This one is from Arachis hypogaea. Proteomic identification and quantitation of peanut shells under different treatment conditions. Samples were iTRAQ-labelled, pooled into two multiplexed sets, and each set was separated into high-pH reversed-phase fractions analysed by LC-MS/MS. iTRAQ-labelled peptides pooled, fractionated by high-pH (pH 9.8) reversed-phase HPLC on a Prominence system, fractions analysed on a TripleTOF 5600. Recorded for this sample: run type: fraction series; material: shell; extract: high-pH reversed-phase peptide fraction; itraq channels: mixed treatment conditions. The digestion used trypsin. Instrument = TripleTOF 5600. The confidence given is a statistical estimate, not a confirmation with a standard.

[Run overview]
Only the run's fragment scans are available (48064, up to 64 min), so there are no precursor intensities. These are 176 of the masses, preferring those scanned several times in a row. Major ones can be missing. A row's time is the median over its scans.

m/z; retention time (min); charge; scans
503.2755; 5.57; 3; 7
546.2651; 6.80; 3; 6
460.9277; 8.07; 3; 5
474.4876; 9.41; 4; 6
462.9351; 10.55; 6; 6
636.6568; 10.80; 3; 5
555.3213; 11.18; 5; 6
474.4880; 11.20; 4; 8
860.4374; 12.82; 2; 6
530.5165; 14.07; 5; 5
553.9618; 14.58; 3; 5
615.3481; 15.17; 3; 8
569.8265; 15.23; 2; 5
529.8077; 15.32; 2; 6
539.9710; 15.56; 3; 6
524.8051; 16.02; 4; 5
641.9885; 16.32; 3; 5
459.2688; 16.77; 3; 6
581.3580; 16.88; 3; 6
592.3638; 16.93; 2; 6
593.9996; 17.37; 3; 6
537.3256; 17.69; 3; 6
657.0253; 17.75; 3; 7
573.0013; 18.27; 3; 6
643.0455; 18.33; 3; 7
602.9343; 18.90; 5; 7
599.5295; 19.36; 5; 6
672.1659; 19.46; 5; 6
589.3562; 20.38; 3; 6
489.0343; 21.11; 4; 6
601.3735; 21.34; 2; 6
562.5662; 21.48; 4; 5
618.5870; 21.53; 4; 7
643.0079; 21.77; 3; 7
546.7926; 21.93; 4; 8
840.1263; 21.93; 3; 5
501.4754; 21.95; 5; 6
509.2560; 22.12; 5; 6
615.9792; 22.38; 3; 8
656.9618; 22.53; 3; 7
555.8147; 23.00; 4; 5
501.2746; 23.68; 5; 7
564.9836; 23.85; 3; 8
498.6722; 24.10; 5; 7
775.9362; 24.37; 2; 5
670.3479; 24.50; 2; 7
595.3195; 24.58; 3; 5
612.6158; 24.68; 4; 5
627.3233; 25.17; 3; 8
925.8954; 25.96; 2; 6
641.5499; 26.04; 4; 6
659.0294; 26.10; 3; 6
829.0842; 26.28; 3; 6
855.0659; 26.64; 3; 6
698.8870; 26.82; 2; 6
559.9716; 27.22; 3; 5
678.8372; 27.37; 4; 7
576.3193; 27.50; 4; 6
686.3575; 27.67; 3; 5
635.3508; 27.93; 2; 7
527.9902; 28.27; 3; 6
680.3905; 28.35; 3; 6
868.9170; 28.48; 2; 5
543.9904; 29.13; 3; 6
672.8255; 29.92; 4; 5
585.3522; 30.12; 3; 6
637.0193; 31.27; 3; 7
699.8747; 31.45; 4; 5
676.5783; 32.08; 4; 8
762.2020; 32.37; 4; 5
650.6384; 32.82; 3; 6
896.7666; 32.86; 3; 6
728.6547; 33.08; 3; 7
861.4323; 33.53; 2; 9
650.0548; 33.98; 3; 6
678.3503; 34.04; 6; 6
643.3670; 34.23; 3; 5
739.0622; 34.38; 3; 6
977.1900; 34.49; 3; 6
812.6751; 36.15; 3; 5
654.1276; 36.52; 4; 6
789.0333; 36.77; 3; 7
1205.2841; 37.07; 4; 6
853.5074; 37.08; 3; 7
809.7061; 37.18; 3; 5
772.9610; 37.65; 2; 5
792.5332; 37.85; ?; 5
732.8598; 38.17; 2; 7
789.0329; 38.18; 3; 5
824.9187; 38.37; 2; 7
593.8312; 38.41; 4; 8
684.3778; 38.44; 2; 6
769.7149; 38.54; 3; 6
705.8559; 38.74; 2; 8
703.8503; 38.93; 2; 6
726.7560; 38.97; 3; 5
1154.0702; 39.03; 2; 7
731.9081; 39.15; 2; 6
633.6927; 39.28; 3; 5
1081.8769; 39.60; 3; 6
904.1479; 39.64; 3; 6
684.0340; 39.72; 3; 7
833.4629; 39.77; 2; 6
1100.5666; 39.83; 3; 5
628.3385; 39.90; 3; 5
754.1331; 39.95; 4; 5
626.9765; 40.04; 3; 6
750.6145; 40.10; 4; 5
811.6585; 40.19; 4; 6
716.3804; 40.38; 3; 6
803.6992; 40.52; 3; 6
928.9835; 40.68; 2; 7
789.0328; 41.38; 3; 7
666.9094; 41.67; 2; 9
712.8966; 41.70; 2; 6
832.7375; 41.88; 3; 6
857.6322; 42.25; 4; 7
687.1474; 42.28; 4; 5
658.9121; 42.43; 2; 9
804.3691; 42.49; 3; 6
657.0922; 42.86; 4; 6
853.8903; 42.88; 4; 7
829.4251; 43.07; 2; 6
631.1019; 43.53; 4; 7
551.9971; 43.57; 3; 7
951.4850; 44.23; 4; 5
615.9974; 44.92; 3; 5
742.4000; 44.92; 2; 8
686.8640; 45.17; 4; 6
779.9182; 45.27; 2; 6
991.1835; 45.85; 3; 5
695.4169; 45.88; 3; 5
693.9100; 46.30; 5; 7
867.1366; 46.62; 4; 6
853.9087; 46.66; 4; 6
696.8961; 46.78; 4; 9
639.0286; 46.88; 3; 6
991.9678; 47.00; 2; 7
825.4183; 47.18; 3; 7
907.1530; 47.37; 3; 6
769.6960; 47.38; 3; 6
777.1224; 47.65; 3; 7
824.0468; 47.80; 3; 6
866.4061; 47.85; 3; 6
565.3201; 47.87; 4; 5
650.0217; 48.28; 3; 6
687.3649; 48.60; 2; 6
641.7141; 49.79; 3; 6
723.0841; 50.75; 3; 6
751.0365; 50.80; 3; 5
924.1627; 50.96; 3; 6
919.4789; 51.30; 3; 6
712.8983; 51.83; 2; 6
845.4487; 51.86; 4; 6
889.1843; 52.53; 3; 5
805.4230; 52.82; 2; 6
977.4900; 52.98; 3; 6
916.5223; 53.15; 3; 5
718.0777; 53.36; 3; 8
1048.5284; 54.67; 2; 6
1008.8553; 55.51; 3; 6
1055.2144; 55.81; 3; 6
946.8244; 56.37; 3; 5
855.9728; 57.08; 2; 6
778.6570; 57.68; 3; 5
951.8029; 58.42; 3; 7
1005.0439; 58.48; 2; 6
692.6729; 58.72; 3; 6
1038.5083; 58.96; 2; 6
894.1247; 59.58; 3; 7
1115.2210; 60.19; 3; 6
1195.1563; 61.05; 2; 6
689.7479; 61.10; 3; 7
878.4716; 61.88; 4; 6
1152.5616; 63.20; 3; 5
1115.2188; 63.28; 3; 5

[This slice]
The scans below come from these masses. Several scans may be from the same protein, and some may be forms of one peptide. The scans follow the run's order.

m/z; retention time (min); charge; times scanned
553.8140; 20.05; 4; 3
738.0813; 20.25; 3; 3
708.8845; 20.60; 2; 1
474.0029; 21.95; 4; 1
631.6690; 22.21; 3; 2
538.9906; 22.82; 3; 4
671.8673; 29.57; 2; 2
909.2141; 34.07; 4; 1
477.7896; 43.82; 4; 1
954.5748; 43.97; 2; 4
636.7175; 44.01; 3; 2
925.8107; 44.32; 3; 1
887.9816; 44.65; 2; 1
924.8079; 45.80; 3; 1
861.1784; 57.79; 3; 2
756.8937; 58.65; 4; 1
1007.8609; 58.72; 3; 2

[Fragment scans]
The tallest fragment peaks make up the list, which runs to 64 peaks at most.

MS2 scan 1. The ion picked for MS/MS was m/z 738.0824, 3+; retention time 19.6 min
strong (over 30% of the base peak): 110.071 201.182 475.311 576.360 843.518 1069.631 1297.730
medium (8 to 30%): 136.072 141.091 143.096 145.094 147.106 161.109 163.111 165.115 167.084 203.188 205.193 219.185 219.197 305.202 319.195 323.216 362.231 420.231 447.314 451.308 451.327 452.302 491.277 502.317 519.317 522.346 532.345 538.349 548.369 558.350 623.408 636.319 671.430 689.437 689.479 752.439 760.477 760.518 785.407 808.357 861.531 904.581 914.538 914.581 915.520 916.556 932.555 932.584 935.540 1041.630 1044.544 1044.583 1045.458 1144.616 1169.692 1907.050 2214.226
Likeliest peptide: [iTRAQ8plex]-GITIATAHVEYETAK[iTRAQ8plex]
Confidence: confident
Protein: Elongation factor Tu (Ahy_B06g080075, A0A444YGW9)
Fragment ions: {"110.071": "immonium H", "362.231": "b1", "447.314": "a2", "451.327": "y1", "475.311": "b2", "522.346": "y2", "548.369": "a3", "558.350": "b3-H2O", "576.360": "b3", "623.408": "y3", "671.430": "b4-H2O", "689.437": "b4", "752.439": "y4", "760.477": "b5", "843.518": "b6-H2O", "861.531": "b6", "914.538": "b7-H2O", "915.520": "y5", "932.584": "b7", "1041.630": "a8", "1044.544": "y6", "1069.631": "b8", "1297.730": "b10"}

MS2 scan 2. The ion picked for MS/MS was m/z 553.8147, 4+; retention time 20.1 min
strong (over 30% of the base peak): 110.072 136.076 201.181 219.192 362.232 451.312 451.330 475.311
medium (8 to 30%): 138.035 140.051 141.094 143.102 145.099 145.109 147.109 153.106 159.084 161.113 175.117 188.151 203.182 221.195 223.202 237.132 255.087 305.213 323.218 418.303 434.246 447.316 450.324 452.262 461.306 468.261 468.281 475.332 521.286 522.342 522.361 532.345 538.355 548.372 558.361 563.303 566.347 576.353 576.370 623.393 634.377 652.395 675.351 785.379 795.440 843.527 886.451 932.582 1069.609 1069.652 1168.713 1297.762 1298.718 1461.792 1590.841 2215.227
The same neutral mass as scan 1, in a different charge state and at about the same time. The peaks in common include that scan's b1, b2, b3, b7, b8 and y3.
Likeliest peptide: [iTRAQ8plex]-GITIATAHVEYETAK[iTRAQ8plex]
Confidence: confident
Protein: Elongation factor Tu (Ahy_B06g080075, A0A444YGW9)
Fragment ions: {"110.072": "immonium H", "136.076": "immonium Y", "305.213": "intact tag", "362.232": "b1", "447.316": "a2", "451.312": "y1", "475.311": "b2", "522.361": "y2", "548.372": "a3", "558.361": "b3-H2O", "563.303": "y7-H2O 2+", "576.370": "b3", "623.393": "y3", "795.440": "b12 2+", "843.527": "b6-H2O", "932.582": "b7", "1069.609": "b8", "1168.713": "b9", "1297.762": "b10"}

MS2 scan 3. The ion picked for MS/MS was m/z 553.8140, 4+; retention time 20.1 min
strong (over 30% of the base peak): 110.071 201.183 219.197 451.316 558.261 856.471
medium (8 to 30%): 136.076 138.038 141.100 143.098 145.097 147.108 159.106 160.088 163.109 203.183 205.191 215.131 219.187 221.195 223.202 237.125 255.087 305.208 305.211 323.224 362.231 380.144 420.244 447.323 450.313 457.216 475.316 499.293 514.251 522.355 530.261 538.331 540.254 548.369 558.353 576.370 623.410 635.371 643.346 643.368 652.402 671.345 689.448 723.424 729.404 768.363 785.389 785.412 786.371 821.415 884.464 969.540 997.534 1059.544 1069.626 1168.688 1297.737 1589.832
The same neutral mass as scan 1, at another charge and at about the same time. The peaks in common include scan 1's b2, b3, b4, b8, b10, y1, y2 and y3.
Likeliest peptide: [iTRAQ8plex]-GITIATAHVEYETAK[iTRAQ8plex]
Confidence: confident
Protein: Elongation factor Tu (Ahy_B06g080075, A0A444YGW9)
Fragment ions: {"110.071": "immonium H", "136.076": "immonium Y", "305.211": "intact tag", "362.231": "b1", "447.323": "a2", "451.316": "y1", "475.316": "b2", "522.355": "y2", "548.369": "a3", "558.353": "b3-H2O", "576.370": "b3", "623.410": "y3", "689.448": "b4", "1069.626": "b8", "1168.688": "b9", "1297.737": "b10", "1589.832": "b12"}

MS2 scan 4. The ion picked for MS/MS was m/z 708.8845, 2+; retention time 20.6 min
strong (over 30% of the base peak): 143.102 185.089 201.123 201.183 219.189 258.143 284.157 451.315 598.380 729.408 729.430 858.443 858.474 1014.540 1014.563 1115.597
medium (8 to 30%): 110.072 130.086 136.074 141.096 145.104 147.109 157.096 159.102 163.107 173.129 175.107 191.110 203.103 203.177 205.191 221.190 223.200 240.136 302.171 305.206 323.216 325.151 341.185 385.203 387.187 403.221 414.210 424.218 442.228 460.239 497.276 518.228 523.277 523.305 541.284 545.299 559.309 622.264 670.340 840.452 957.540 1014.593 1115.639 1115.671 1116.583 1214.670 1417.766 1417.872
Likeliest peptide: TTVTGVEMFK[iTRAQ8plex]
Confidence: confident
Protein: Elongation factor Tu (Ahy_B06g080075, A0A444YGW9)
Fragment ions: {"157.096": "int(GV)", "173.129": "int(TV-CO)", "175.107": "a2", "185.089": "b2-H2O", "201.123": "int(TV)", "203.103": "b2", "240.136": "int(VTG-H2O)", "258.143": "int(VTG)", "284.157": "b3-H2O", "302.171": "b3", "385.203": "b4-H2O", "387.187": "int(TGVE)", "403.221": "b4", "442.228": "b5-H2O", "451.315": "y1", "460.239": "b5", "559.309": "b6", "598.380": "y2", "670.340": "b7-H2O", "729.430": "y3", "840.452": "y4-H2O", "858.474": "y4", "957.540": "y5", "1014.563": "y6", "1115.597": "y7", "1214.670": "y8"}

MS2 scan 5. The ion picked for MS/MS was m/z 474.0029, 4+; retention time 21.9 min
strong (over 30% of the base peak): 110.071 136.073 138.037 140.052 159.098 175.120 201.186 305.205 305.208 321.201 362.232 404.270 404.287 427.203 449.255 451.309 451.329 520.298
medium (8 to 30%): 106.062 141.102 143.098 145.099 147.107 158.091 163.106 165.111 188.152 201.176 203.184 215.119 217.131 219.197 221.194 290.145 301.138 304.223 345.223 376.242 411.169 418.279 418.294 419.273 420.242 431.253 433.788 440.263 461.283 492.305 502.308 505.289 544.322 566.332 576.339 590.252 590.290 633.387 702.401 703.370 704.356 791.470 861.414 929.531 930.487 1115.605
Likeliest peptide: [iTRAQ8plex]-GSALSALQGTNDEIGR
Confidence: probable
Protein: Elongation factor Tu (Ahy_B06g080075, A0A444YGW9)
Fragment ions: {"158.091": "y1-NH3", "175.120": "y1", "345.223": "y3", "362.232": "b1", "431.253": "b2-H2O", "492.305": "a3", "520.298": "b3", "633.387": "b4", "702.401": "b5-H2O", "791.470": "b6", "861.414": "y8"}

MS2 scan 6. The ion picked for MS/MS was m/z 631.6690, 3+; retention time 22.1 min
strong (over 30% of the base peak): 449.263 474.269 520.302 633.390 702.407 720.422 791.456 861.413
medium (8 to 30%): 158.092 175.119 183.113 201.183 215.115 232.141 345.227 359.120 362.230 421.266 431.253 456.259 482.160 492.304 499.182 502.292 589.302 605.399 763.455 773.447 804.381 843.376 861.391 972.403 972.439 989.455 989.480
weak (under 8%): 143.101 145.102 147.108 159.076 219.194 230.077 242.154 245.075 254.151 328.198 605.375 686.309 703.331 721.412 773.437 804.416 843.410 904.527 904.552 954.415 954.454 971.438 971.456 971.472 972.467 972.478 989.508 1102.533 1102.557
The same neutral mass as scan 5, at another charge and at about the same time. The peaks in common include scan 5's b1, b3, b4, b6, y1, y3 and y8.
Likeliest peptide: [iTRAQ8plex]-GSALSALQGTNDEIGR
Confidence: confident
Protein: Elongation factor Tu (Ahy_B06g080075, A0A444YGW9)
Fragment ions: {"158.092": "y1-NH3", "159.076": "int(SA)", "175.119": "y1", "215.115": "y2-NH3", "230.077": "int(ND)", "232.141": "y2", "245.075": "int(DE)", "328.198": "y3-NH3", "345.227": "y3", "359.120": "int(NDE)", "362.230": "b1", "421.266": "a2", "431.253": "b2-H2O", "449.263": "b2", "456.259": "y4-H2O", "474.269": "y4", "492.304": "a3", "502.292": "b3-H2O", "520.302": "b3", "589.302": "y5", "633.390": "b4", "686.309": "y6-NH3", "702.407": "b5-H2O", "703.331": "y6", "720.422": "b5", "773.447": "b6-H2O", "791.456": "b6", "804.381": "y7", "843.410": "y8-H2O", "861.413": "y8", "904.552": "b7", "971.456": "y9-H2O", "972.439": "y9-NH3", "989.455": "y9", "1102.557": "y10"}

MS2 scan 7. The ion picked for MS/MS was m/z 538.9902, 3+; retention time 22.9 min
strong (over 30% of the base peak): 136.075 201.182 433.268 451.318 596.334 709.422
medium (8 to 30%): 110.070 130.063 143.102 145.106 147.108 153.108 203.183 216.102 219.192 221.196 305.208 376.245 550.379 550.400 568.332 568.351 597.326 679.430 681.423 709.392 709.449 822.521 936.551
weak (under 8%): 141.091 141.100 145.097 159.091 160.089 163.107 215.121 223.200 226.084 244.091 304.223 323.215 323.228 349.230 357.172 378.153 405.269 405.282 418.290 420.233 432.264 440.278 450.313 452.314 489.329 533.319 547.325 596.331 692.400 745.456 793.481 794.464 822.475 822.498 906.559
Likeliest peptide: [iTRAQ8plex]-QYLINEVK[iTRAQ8plex]
Confidence: confident
Protein: T-complex protein 1 subunit zeta (Ahy_A04g017088, A0A445D9Y2)
Fragment ions: {"136.075": "immonium Y", "226.084": "int(NE-H2O)", "244.091": "int(NE)", "405.282": "a1", "433.268": "b1", "451.318": "y1", "533.319": "parent-NH3 3+", "550.379": "y2", "568.332": "a2", "596.334": "b2", "679.430": "y3", "681.423": "a3", "692.400": "b3-NH3", "709.422": "b3", "793.481": "y4", "822.498": "b4", "906.559": "y5", "936.551": "b5"}

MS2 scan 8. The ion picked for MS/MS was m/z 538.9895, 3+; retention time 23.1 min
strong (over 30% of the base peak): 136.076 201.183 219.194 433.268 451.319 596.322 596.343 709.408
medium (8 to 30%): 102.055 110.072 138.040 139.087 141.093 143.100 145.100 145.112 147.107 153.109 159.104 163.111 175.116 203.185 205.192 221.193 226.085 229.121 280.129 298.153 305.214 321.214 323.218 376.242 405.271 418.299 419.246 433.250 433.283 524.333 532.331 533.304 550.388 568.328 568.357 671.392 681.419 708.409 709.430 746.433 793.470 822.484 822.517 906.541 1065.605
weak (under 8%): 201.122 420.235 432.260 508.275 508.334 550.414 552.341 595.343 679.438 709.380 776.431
The same precursor as scan 7 and at about the same time. Recurring here: that scan's b2, b3, b4, y1, y2, y3, y4 and y5.
Likeliest peptide: [iTRAQ8plex]-QYLINEVK[iTRAQ8plex]
Confidence: confident
Protein: T-complex protein 1 subunit zeta (Ahy_A04g017088, A0A445D9Y2)
Fragment ions: {"102.055": "immonium E", "136.076": "immonium Y", "305.214": "intact tag", "405.271": "a1", "433.268": "b1", "451.319": "y1", "550.388": "y2", "596.343": "b2", "679.438": "y3", "681.419": "a3", "709.408": "b3", "776.431": "y4-NH3", "793.470": "y4", "822.517": "b4", "906.541": "y5", "1065.605": "b6"}

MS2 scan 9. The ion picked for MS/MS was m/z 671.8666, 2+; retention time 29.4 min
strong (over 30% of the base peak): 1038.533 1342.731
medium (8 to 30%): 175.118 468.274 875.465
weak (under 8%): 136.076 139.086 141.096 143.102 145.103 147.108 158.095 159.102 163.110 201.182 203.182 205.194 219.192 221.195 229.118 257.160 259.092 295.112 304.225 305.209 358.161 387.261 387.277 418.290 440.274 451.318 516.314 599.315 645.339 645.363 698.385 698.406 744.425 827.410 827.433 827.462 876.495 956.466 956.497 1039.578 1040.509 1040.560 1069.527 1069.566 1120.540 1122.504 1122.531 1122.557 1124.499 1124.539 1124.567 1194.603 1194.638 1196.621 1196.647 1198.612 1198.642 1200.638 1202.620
Likeliest peptide: [iTRAQ8plex]-YMVEELVR
Confidence: confident
Protein: Carboxypeptidase (Ahy_B04g070117, A0A444ZEZ9)
Fragment ions: {"136.076": "immonium Y", "158.095": "y1-NH3", "175.118": "y1", "257.160": "y2-NH3", "358.161": "int(VEE)", "387.277": "y3", "440.274": "a1", "468.274": "b1", "516.314": "y4", "599.315": "b2", "645.363": "y5", "698.385": "b3", "744.425": "y6", "827.433": "b4", "875.465": "y7", "956.466": "b5", "1069.566": "b6", "1342.731": "parent"}

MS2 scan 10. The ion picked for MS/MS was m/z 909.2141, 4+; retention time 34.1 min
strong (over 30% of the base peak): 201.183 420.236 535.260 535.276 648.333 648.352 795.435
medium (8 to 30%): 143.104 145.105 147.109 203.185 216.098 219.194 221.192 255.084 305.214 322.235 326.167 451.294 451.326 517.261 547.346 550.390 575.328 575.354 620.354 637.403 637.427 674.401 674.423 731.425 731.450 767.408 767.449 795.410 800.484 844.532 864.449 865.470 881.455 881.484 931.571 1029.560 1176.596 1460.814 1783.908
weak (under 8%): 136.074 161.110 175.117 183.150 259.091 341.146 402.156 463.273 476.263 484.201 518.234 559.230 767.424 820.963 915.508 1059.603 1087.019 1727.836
Likeliest peptide: [iTRAQ8plex]-GNVVGLSQNTGEPIDPQM[Oxidation]EGIFDNYSVK[iTRAQ8plex] at M+1
Confidence: likely
Not ruled out: [iTRAQ8plex]-GNVVGLSQN[Deamidated]TGEPIDPQM[Oxidation]EGIFDNYSVK[iTRAQ8plex] (unlikely)
Protein: T-complex protein 1 subunit zeta (Ahy_A04g017088, A0A445D9Y2)
Fragment ions (first sequence): {"136.074": "immonium Y", "305.214": "intact tag", "451.326": "y1", "547.346": "a3", "550.390": "y2", "575.354": "b3", "637.427": "y3", "674.423": "b4", "731.425": "b5", "800.484": "y4", "844.532": "b6", "931.571": "b7", "1029.560": "y6", "1059.603": "b8"}

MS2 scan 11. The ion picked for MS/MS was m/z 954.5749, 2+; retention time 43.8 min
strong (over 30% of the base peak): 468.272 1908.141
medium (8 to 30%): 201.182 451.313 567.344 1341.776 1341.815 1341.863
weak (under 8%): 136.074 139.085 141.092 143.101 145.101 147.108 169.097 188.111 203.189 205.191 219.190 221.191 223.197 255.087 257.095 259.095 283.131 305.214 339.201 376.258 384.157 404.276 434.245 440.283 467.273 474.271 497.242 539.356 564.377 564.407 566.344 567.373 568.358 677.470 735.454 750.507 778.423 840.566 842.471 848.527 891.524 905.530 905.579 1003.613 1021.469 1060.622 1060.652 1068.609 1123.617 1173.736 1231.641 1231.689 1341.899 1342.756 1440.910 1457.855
Likeliest peptide: [iTRAQ8plex]-YVPAIGYYILK[iTRAQ8plex]
Confidence: confident
Protein: Carboxypeptidase (Ahy_B04g070117, A0A444ZEZ9)
Fragment ions: {"136.074": "immonium Y", "305.214": "intact tag", "384.157": "int(GYY)", "440.283": "a1", "451.313": "y1", "468.272": "b1", "497.242": "int(IGYY)", "539.356": "a2", "564.407": "y2", "567.344": "b2", "840.566": "y4", "848.527": "b5", "905.530": "b6", "1003.613": "y5", "1060.622": "y6", "1068.609": "b7", "1173.736": "y7", "1231.689": "b8", "1341.815": "y9", "1440.910": "y10", "1457.855": "b10"}

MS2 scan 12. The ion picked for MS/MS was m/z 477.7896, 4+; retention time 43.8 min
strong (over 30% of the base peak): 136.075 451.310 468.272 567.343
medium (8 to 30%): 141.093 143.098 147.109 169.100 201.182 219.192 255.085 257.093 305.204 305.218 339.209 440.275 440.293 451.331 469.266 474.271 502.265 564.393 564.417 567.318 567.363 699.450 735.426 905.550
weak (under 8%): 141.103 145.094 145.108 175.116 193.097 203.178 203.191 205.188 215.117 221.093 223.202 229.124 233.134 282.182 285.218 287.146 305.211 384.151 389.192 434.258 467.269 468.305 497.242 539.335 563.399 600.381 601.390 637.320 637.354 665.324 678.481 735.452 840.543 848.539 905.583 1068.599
The same neutral mass as scan 11, at another charge and at about the same time. Recurring here: scan 11's b1, b2, b6, b7 and y1.
Likeliest peptide: [iTRAQ8plex]-YVPAIGYYILK[iTRAQ8plex]
Confidence: confident
Protein: Carboxypeptidase (Ahy_B04g070117, A0A444ZEZ9)
Fragment ions: {"136.075": "immonium Y", "305.211": "intact tag", "384.151": "int(GYY)", "440.275": "a1", "451.310": "y1", "468.272": "b1", "502.265": "int(PAIGY)", "539.335": "a2", "564.393": "y2", "567.343": "b2", "665.324": "int(PAIGYY)", "735.426": "b4", "840.543": "y4", "905.550": "b6", "1068.599": "b7"}

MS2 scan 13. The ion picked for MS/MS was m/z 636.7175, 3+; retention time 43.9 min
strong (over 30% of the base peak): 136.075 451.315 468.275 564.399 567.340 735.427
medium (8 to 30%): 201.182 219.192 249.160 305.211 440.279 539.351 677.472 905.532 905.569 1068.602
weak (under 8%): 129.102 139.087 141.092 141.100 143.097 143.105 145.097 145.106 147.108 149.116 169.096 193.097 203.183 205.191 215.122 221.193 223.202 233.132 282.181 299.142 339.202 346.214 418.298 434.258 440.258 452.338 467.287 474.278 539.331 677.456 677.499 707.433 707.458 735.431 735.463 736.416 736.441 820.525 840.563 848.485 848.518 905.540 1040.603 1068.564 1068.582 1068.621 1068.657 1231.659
Same neutral mass as scan 12, in a different charge state and at about the same time. The peaks in common include that scan's b1, b2, b4, b6, b7, y1 and y2.
Likeliest peptide: [iTRAQ8plex]-YVPAIGYYILK[iTRAQ8plex]
Confidence: confident
Protein: Carboxypeptidase (Ahy_B04g070117, A0A444ZEZ9)
Fragment ions: {"136.075": "immonium Y", "169.096": "int(PA)", "282.181": "int(PAI)", "305.211": "intact tag", "339.202": "int(PAIG)", "440.279": "a1", "451.315": "y1", "468.275": "b1", "539.351": "a2", "564.399": "y2", "567.340": "b2", "677.499": "y3", "735.431": "b4", "820.525": "a5", "840.563": "y4", "848.518": "b5", "905.540": "b6", "1040.603": "a7", "1068.602": "b7", "1231.659": "b8"}

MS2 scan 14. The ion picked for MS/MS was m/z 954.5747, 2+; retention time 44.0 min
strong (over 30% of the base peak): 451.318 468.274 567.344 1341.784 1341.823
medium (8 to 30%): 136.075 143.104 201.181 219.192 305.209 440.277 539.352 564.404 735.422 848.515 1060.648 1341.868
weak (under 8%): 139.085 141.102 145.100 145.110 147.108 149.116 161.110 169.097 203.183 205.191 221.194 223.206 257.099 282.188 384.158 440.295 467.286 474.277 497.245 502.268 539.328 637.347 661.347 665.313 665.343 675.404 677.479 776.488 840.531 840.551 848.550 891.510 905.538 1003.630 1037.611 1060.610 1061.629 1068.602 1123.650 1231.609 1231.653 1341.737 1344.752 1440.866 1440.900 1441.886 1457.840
The same precursor as scan 11 and at about the same time. Recurring here: that scan's b6, b7, b10, y1, y2, y4, y5 and y9.
Likeliest peptide: [iTRAQ8plex]-YVPAIGYYILK[iTRAQ8plex]
Confidence: confident
Protein: Carboxypeptidase (Ahy_B04g070117, A0A444ZEZ9)
Fragment ions: {"136.075": "immonium Y", "141.102": "int(PA-CO)", "169.097": "int(PA)", "384.158": "int(GYY)", "440.277": "a1", "451.318": "y1", "468.274": "b1", "502.268": "int(PAIGY)", "539.352": "a2", "564.404": "y2", "567.344": "b2", "677.479": "y3", "735.422": "b4", "840.551": "y4", "848.515": "b5", "905.538": "b6", "1003.630": "y5", "1060.648": "y6", "1068.602": "b7", "1231.653": "b8", "1341.823": "y9", "1344.752": "b9", "1440.866": "y10", "1457.840": "b10"}

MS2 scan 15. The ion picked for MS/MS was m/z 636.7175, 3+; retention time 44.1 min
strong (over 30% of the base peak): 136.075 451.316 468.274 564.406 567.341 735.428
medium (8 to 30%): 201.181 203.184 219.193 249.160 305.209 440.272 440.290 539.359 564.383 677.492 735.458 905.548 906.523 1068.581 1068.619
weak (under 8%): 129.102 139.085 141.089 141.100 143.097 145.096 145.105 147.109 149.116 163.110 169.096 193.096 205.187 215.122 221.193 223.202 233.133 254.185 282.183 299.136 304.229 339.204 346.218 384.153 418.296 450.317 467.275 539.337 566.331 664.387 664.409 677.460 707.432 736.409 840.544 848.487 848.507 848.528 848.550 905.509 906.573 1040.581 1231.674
The same precursor as scan 13 and at about the same time. Recurring here: scan 13's b5, b6, b7, b8, y1, y2, y3 and y4.
Likeliest peptide: [iTRAQ8plex]-YVPAIGYYILK[iTRAQ8plex]
Confidence: confident
Protein: Carboxypeptidase (Ahy_B04g070117, A0A444ZEZ9)
Fragment ions: {"136.075": "immonium Y", "169.096": "int(PA)", "282.183": "int(PAI)", "339.204": "int(PAIG)", "384.153": "int(GYY)", "451.316": "y1", "468.274": "b1", "539.359": "a2", "564.406": "y2", "567.341": "b2", "664.387": "b3", "677.492": "y3", "735.428": "b4", "840.544": "y4", "848.528": "b5", "905.548": "b6", "1068.619": "b7", "1231.674": "b8"}

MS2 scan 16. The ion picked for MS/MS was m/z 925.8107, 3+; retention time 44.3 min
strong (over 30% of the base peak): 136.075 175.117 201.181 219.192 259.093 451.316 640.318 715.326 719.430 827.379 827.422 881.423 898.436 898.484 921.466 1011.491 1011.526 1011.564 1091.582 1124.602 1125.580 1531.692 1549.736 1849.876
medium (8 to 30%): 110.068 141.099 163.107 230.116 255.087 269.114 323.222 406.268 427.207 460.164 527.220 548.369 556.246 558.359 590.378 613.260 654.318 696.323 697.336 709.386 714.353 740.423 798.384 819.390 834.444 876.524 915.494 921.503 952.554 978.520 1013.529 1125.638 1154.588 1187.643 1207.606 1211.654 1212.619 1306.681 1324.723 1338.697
Likeliest peptide: [iTRAQ8plex]-TLAEN[Deamidated]SGLDTQDVIIALTGEHDR at M+2
Confidence: probable
Protein: T-complex protein 1 subunit zeta (Ahy_A04g017088, A0A445D9Y2)
Fragment ions: {"175.117": "y1", "406.268": "b1", "427.207": "y3", "460.164": "int(DTQD)", "556.246": "y4", "590.378": "b3", "613.260": "y5", "719.430": "b4", "834.444": "b5", "881.423": "y8-NH3", "898.436": "y8", "921.466": "b6", "978.520": "b7", "1011.526": "y9", "1091.582": "b8", "1124.602": "y10", "1338.697": "y12"}

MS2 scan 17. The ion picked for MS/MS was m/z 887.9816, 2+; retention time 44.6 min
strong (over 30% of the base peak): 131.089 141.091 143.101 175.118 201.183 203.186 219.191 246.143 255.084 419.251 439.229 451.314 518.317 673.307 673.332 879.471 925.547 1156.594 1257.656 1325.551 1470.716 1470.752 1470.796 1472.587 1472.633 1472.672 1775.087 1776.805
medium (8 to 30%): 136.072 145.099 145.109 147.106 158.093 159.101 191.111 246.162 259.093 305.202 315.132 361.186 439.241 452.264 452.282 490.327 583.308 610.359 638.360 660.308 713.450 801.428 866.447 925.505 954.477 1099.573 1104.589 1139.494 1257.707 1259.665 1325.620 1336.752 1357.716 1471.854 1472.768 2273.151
Likeliest peptide: [iTRAQ8plex]-NVTGLATLFDYTR
Confidence: confident
Protein: Carboxypeptidase (Ahy_B04g070117, A0A444ZEZ9)
Fragment ions: {"158.093": "y1-NH3", "175.118": "y1", "419.251": "b1", "439.229": "y3", "490.327": "a2", "518.317": "b2", "879.471": "parent-NH3 2+", "1099.573": "y9", "1156.594": "y10", "1257.656": "y11", "1336.752": "b10"}

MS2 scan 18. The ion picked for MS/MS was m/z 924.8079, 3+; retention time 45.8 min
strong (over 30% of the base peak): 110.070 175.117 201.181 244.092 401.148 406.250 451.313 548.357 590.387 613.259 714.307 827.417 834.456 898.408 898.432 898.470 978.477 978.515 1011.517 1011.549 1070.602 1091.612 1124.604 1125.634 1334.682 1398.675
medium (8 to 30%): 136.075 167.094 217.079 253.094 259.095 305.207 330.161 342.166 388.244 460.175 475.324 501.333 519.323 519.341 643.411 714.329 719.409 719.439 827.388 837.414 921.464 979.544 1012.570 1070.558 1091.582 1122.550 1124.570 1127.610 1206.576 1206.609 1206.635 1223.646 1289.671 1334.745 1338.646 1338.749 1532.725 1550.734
Likeliest peptide: [iTRAQ8plex]-TLAENSGLDTQDVIIALTGEHDR
Confidence: probable
Protein: T-complex protein 1 subunit zeta (Ahy_A04g017088, A0A445D9Y2)
Fragment ions: {"110.070": "immonium H", "175.117": "y1", "406.250": "b1", "501.333": "b2-H2O", "519.341": "b2", "590.387": "b3", "613.259": "y5", "714.307": "y6", "719.409": "b4", "827.388": "y7", "898.432": "y8", "898.470": "y16 2+", "1011.517": "y9", "1124.604": "y10", "1206.635": "y11-NH3", "1223.646": "y11", "1289.671": "b10-NH3", "1532.725": "b12-NH3"}

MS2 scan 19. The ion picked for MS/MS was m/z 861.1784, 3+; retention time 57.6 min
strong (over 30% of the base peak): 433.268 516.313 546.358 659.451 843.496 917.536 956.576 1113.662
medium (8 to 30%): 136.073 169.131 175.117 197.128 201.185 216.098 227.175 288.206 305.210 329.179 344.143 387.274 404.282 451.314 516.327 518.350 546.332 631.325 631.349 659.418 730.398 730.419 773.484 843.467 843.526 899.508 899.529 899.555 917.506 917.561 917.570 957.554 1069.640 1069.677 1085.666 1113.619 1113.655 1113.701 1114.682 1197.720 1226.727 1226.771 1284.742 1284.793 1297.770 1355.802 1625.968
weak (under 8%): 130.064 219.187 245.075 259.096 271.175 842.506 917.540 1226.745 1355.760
Likeliest peptide: [iTRAQ8plex]-QIINSGPVIASQLLLVDEVIR
Confidence: confident
Protein: T-complex protein 1 subunit zeta (Ahy_A04g017088, A0A445D9Y2)
Fragment ions: {"175.117": "y1", "197.128": "int(PV)", "216.098": "int(SQ)", "227.175": "int(II)", "271.175": "y2-NH3", "288.206": "y2", "387.274": "y3", "433.268": "b1", "516.313": "y4", "546.358": "b2", "631.349": "y5", "659.451": "b3", "730.419": "y6", "773.484": "b4", "842.506": "b5-H2O", "843.496": "y7", "899.529": "b6-H2O", "917.536": "b6", "956.576": "y8", "1069.677": "y9", "1085.666": "a8", "1113.655": "b8", "1197.720": "y10", "1226.745": "b9", "1284.742": "y11", "1297.770": "b10", "1355.802": "y12", "1625.968": "b13"}

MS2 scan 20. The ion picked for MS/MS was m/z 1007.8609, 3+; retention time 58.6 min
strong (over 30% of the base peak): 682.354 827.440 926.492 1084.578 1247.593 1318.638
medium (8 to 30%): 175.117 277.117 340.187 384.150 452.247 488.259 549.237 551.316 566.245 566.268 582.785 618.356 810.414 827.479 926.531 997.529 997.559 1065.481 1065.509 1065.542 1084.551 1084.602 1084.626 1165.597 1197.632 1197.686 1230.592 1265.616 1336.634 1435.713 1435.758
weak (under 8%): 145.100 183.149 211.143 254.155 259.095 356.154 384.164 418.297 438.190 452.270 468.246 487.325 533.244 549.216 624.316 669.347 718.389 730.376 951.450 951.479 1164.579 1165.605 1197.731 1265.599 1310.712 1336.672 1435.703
Likeliest peptide: [iTRAQ8plex]-M[Oxidation]VMPGDNVTAVFELISAVPLEQGQR
Confidence: confident
Protein: Elongation factor Tu (Ahy_B06g080075, A0A444YGW9)
Fragment ions: {"175.117": "y1", "183.149": "int(PL-CO)", "211.143": "int(PL)", "277.117": "int(FE)", "340.187": "int(PLE)", "384.150": "int(PGDN)", "452.247": "b1", "468.246": "int(PLEQ)", "488.259": "y4", "551.316": "b2", "618.356": "b3-CH4SO", "682.354": "b3", "730.376": "y6", "810.414": "y7-NH3", "827.440": "y7", "926.492": "y8", "951.450": "b6", "997.529": "y9", "1065.509": "b7", "1084.578": "y10", "1164.579": "b8", "1247.593": "b9-H2O", "1265.616": "b9", "1318.638": "b10-H2O", "1336.672": "b10", "1435.713": "b11"}

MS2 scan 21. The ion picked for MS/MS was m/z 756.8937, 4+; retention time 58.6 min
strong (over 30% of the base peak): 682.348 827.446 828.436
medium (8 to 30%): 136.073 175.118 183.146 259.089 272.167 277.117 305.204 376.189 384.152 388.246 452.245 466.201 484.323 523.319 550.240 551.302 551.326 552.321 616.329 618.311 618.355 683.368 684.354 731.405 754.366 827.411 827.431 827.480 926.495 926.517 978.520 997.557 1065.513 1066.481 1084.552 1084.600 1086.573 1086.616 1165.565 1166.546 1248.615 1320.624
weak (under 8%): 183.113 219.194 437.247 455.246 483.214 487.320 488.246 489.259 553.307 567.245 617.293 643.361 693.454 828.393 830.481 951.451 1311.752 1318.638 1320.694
Likeliest peptide: [iTRAQ8plex]-M[Oxidation]VMPGDN[Deamidated]VTAVFELISAVPLEQGQR at M+2
Confidence: likely
Not ruled out: [iTRAQ8plex]-M[Oxidation]VMPGDNVTAVFELISAVPLEQGQR at M+3 (unlikely)
Protein: Elongation factor Tu (Ahy_B06g080075, A0A444YGW9)
Fragment ions (first sequence): {"175.118": "y1", "452.245": "b1", "455.246": "y8-NH3 2+", "488.246": "y4", "523.319": "a2", "551.326": "b2", "617.293": "y5", "618.355": "b3-CH4SO", "682.348": "b3", "827.431": "y7", "926.495": "y8", "951.451": "b6", "997.557": "y9", "1066.481": "b7", "1084.552": "y10", "1165.565": "b8", "1320.624": "b10-NH3"}

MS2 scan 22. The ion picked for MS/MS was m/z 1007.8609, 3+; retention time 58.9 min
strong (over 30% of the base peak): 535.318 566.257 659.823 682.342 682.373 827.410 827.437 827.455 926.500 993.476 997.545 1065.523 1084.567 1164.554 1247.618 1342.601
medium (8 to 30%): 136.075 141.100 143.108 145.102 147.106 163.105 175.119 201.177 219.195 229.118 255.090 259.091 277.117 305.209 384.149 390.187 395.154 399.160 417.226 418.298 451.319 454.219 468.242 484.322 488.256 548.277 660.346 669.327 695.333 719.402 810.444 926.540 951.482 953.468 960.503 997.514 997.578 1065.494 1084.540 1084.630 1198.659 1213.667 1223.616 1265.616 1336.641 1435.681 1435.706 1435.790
The same precursor as scan 20 and at about the same time. A modification may sit on another residue here, which would move the fragments between the two sites. The peaks in common include that scan's b9, b11, y1, y4, y7, y8, y9 and y10.
Likeliest peptide: [iTRAQ8plex]-MVM[Oxidation]PGDNVTAVFELISAVPLEQGQR
Confidence: probable
Protein: Elongation factor Tu (Ahy_B06g080075, A0A444YGW9)
Fragment ions: {"175.119": "y1", "305.209": "intact tag", "384.149": "int(PGDN)", "468.242": "int(PLEQ)", "488.256": "y4", "535.318": "b2", "682.342": "b3", "827.437": "y7", "926.500": "y8", "997.545": "y9", "1065.494": "b7", "1084.567": "y10", "1164.554": "b8", "1247.618": "b9-H2O", "1265.616": "b9", "1336.641": "b10", "1435.706": "b11"}

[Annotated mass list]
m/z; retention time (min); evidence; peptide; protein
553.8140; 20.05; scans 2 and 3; [iTRAQ8plex]-GITIATAHVEYETAK[iTRAQ8plex]; Elongation factor Tu (A0A444YGW9)
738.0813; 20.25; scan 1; [iTRAQ8plex]-GITIATAHVEYETAK[iTRAQ8plex]; Elongation factor Tu (A0A444YGW9)
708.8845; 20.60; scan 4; TTVTGVEMFK[iTRAQ8plex]; Elongation factor Tu (A0A444YGW9)
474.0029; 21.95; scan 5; [iTRAQ8plex]-GSALSALQGTNDEIGR; Elongation factor Tu (A0A444YGW9)
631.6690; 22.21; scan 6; [iTRAQ8plex]-GSALSALQGTNDEIGR; Elongation factor Tu (A0A444YGW9)
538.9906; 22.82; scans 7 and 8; [iTRAQ8plex]-QYLINEVK[iTRAQ8plex]; T-complex protein 1 subunit zeta (A0A445D9Y2)
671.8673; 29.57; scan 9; [iTRAQ8plex]-YMVEELVR; Carboxypeptidase (A0A444ZEZ9)
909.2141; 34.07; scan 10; [iTRAQ8plex]-GNVVGLSQNTGEPIDPQM[Oxidation]EGIFDNYSVK[iTRAQ8plex] at M+1 (uncertain); T-complex protein 1 subunit zeta (A0A445D9Y2)
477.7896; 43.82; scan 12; [iTRAQ8plex]-YVPAIGYYILK[iTRAQ8plex]; Carboxypeptidase (A0A444ZEZ9)
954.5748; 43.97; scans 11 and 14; [iTRAQ8plex]-YVPAIGYYILK[iTRAQ8plex]; Carboxypeptidase (A0A444ZEZ9)
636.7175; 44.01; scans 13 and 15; [iTRAQ8plex]-YVPAIGYYILK[iTRAQ8plex]; Carboxypeptidase (A0A444ZEZ9)
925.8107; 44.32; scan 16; [iTRAQ8plex]-TLAEN[Deamidated]SGLDTQDVIIALTGEHDR at M+2; T-complex protein 1 subunit zeta (A0A445D9Y2)
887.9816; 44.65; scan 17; [iTRAQ8plex]-NVTGLATLFDYTR; Carboxypeptidase (A0A444ZEZ9)
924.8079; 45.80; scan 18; [iTRAQ8plex]-TLAENSGLDTQDVIIALTGEHDR; T-complex protein 1 subunit zeta (A0A445D9Y2)
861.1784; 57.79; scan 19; [iTRAQ8plex]-QIINSGPVIASQLLLVDEVIR; T-complex protein 1 subunit zeta (A0A445D9Y2)
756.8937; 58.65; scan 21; [iTRAQ8plex]-M[Oxidation]VMPGDN[Deamidated]VTAVFELISAVPLEQGQR at M+2 (uncertain); Elongation factor Tu (A0A444YGW9)
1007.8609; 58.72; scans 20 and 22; [iTRAQ8plex]-M[Oxidation]VMPGDNVTAVFELISAVPLEQGQR; Elongation factor Tu (A0A444YGW9)

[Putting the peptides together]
- Scans 1, 2, 3, 4, 5, 6, 20, 21 and 22: 4 peptides of Elongation factor Tu (Ahy_B06g080075, A0A444YGW9). These scans cover residues 116-130, 229-244, 314-323 and 410-434 of its 454 residues.
- Scans 7, 8, 10, 16, 18 and 19: 4 peptides of T-complex protein 1 subunit zeta (Ahy_A04g017088, A0A445D9Y2). These scans cover residues 423-430, 484-534 and 536-556 of its 565 residues.
- Scans 9, 11, 12, 13, 14, 15 and 17: 3 peptides of Carboxypeptidase (Ahy_B04g070117, A0A444ZEZ9). These scans cover residues 180-190, 272-284 and 336-343 of its 450 residues.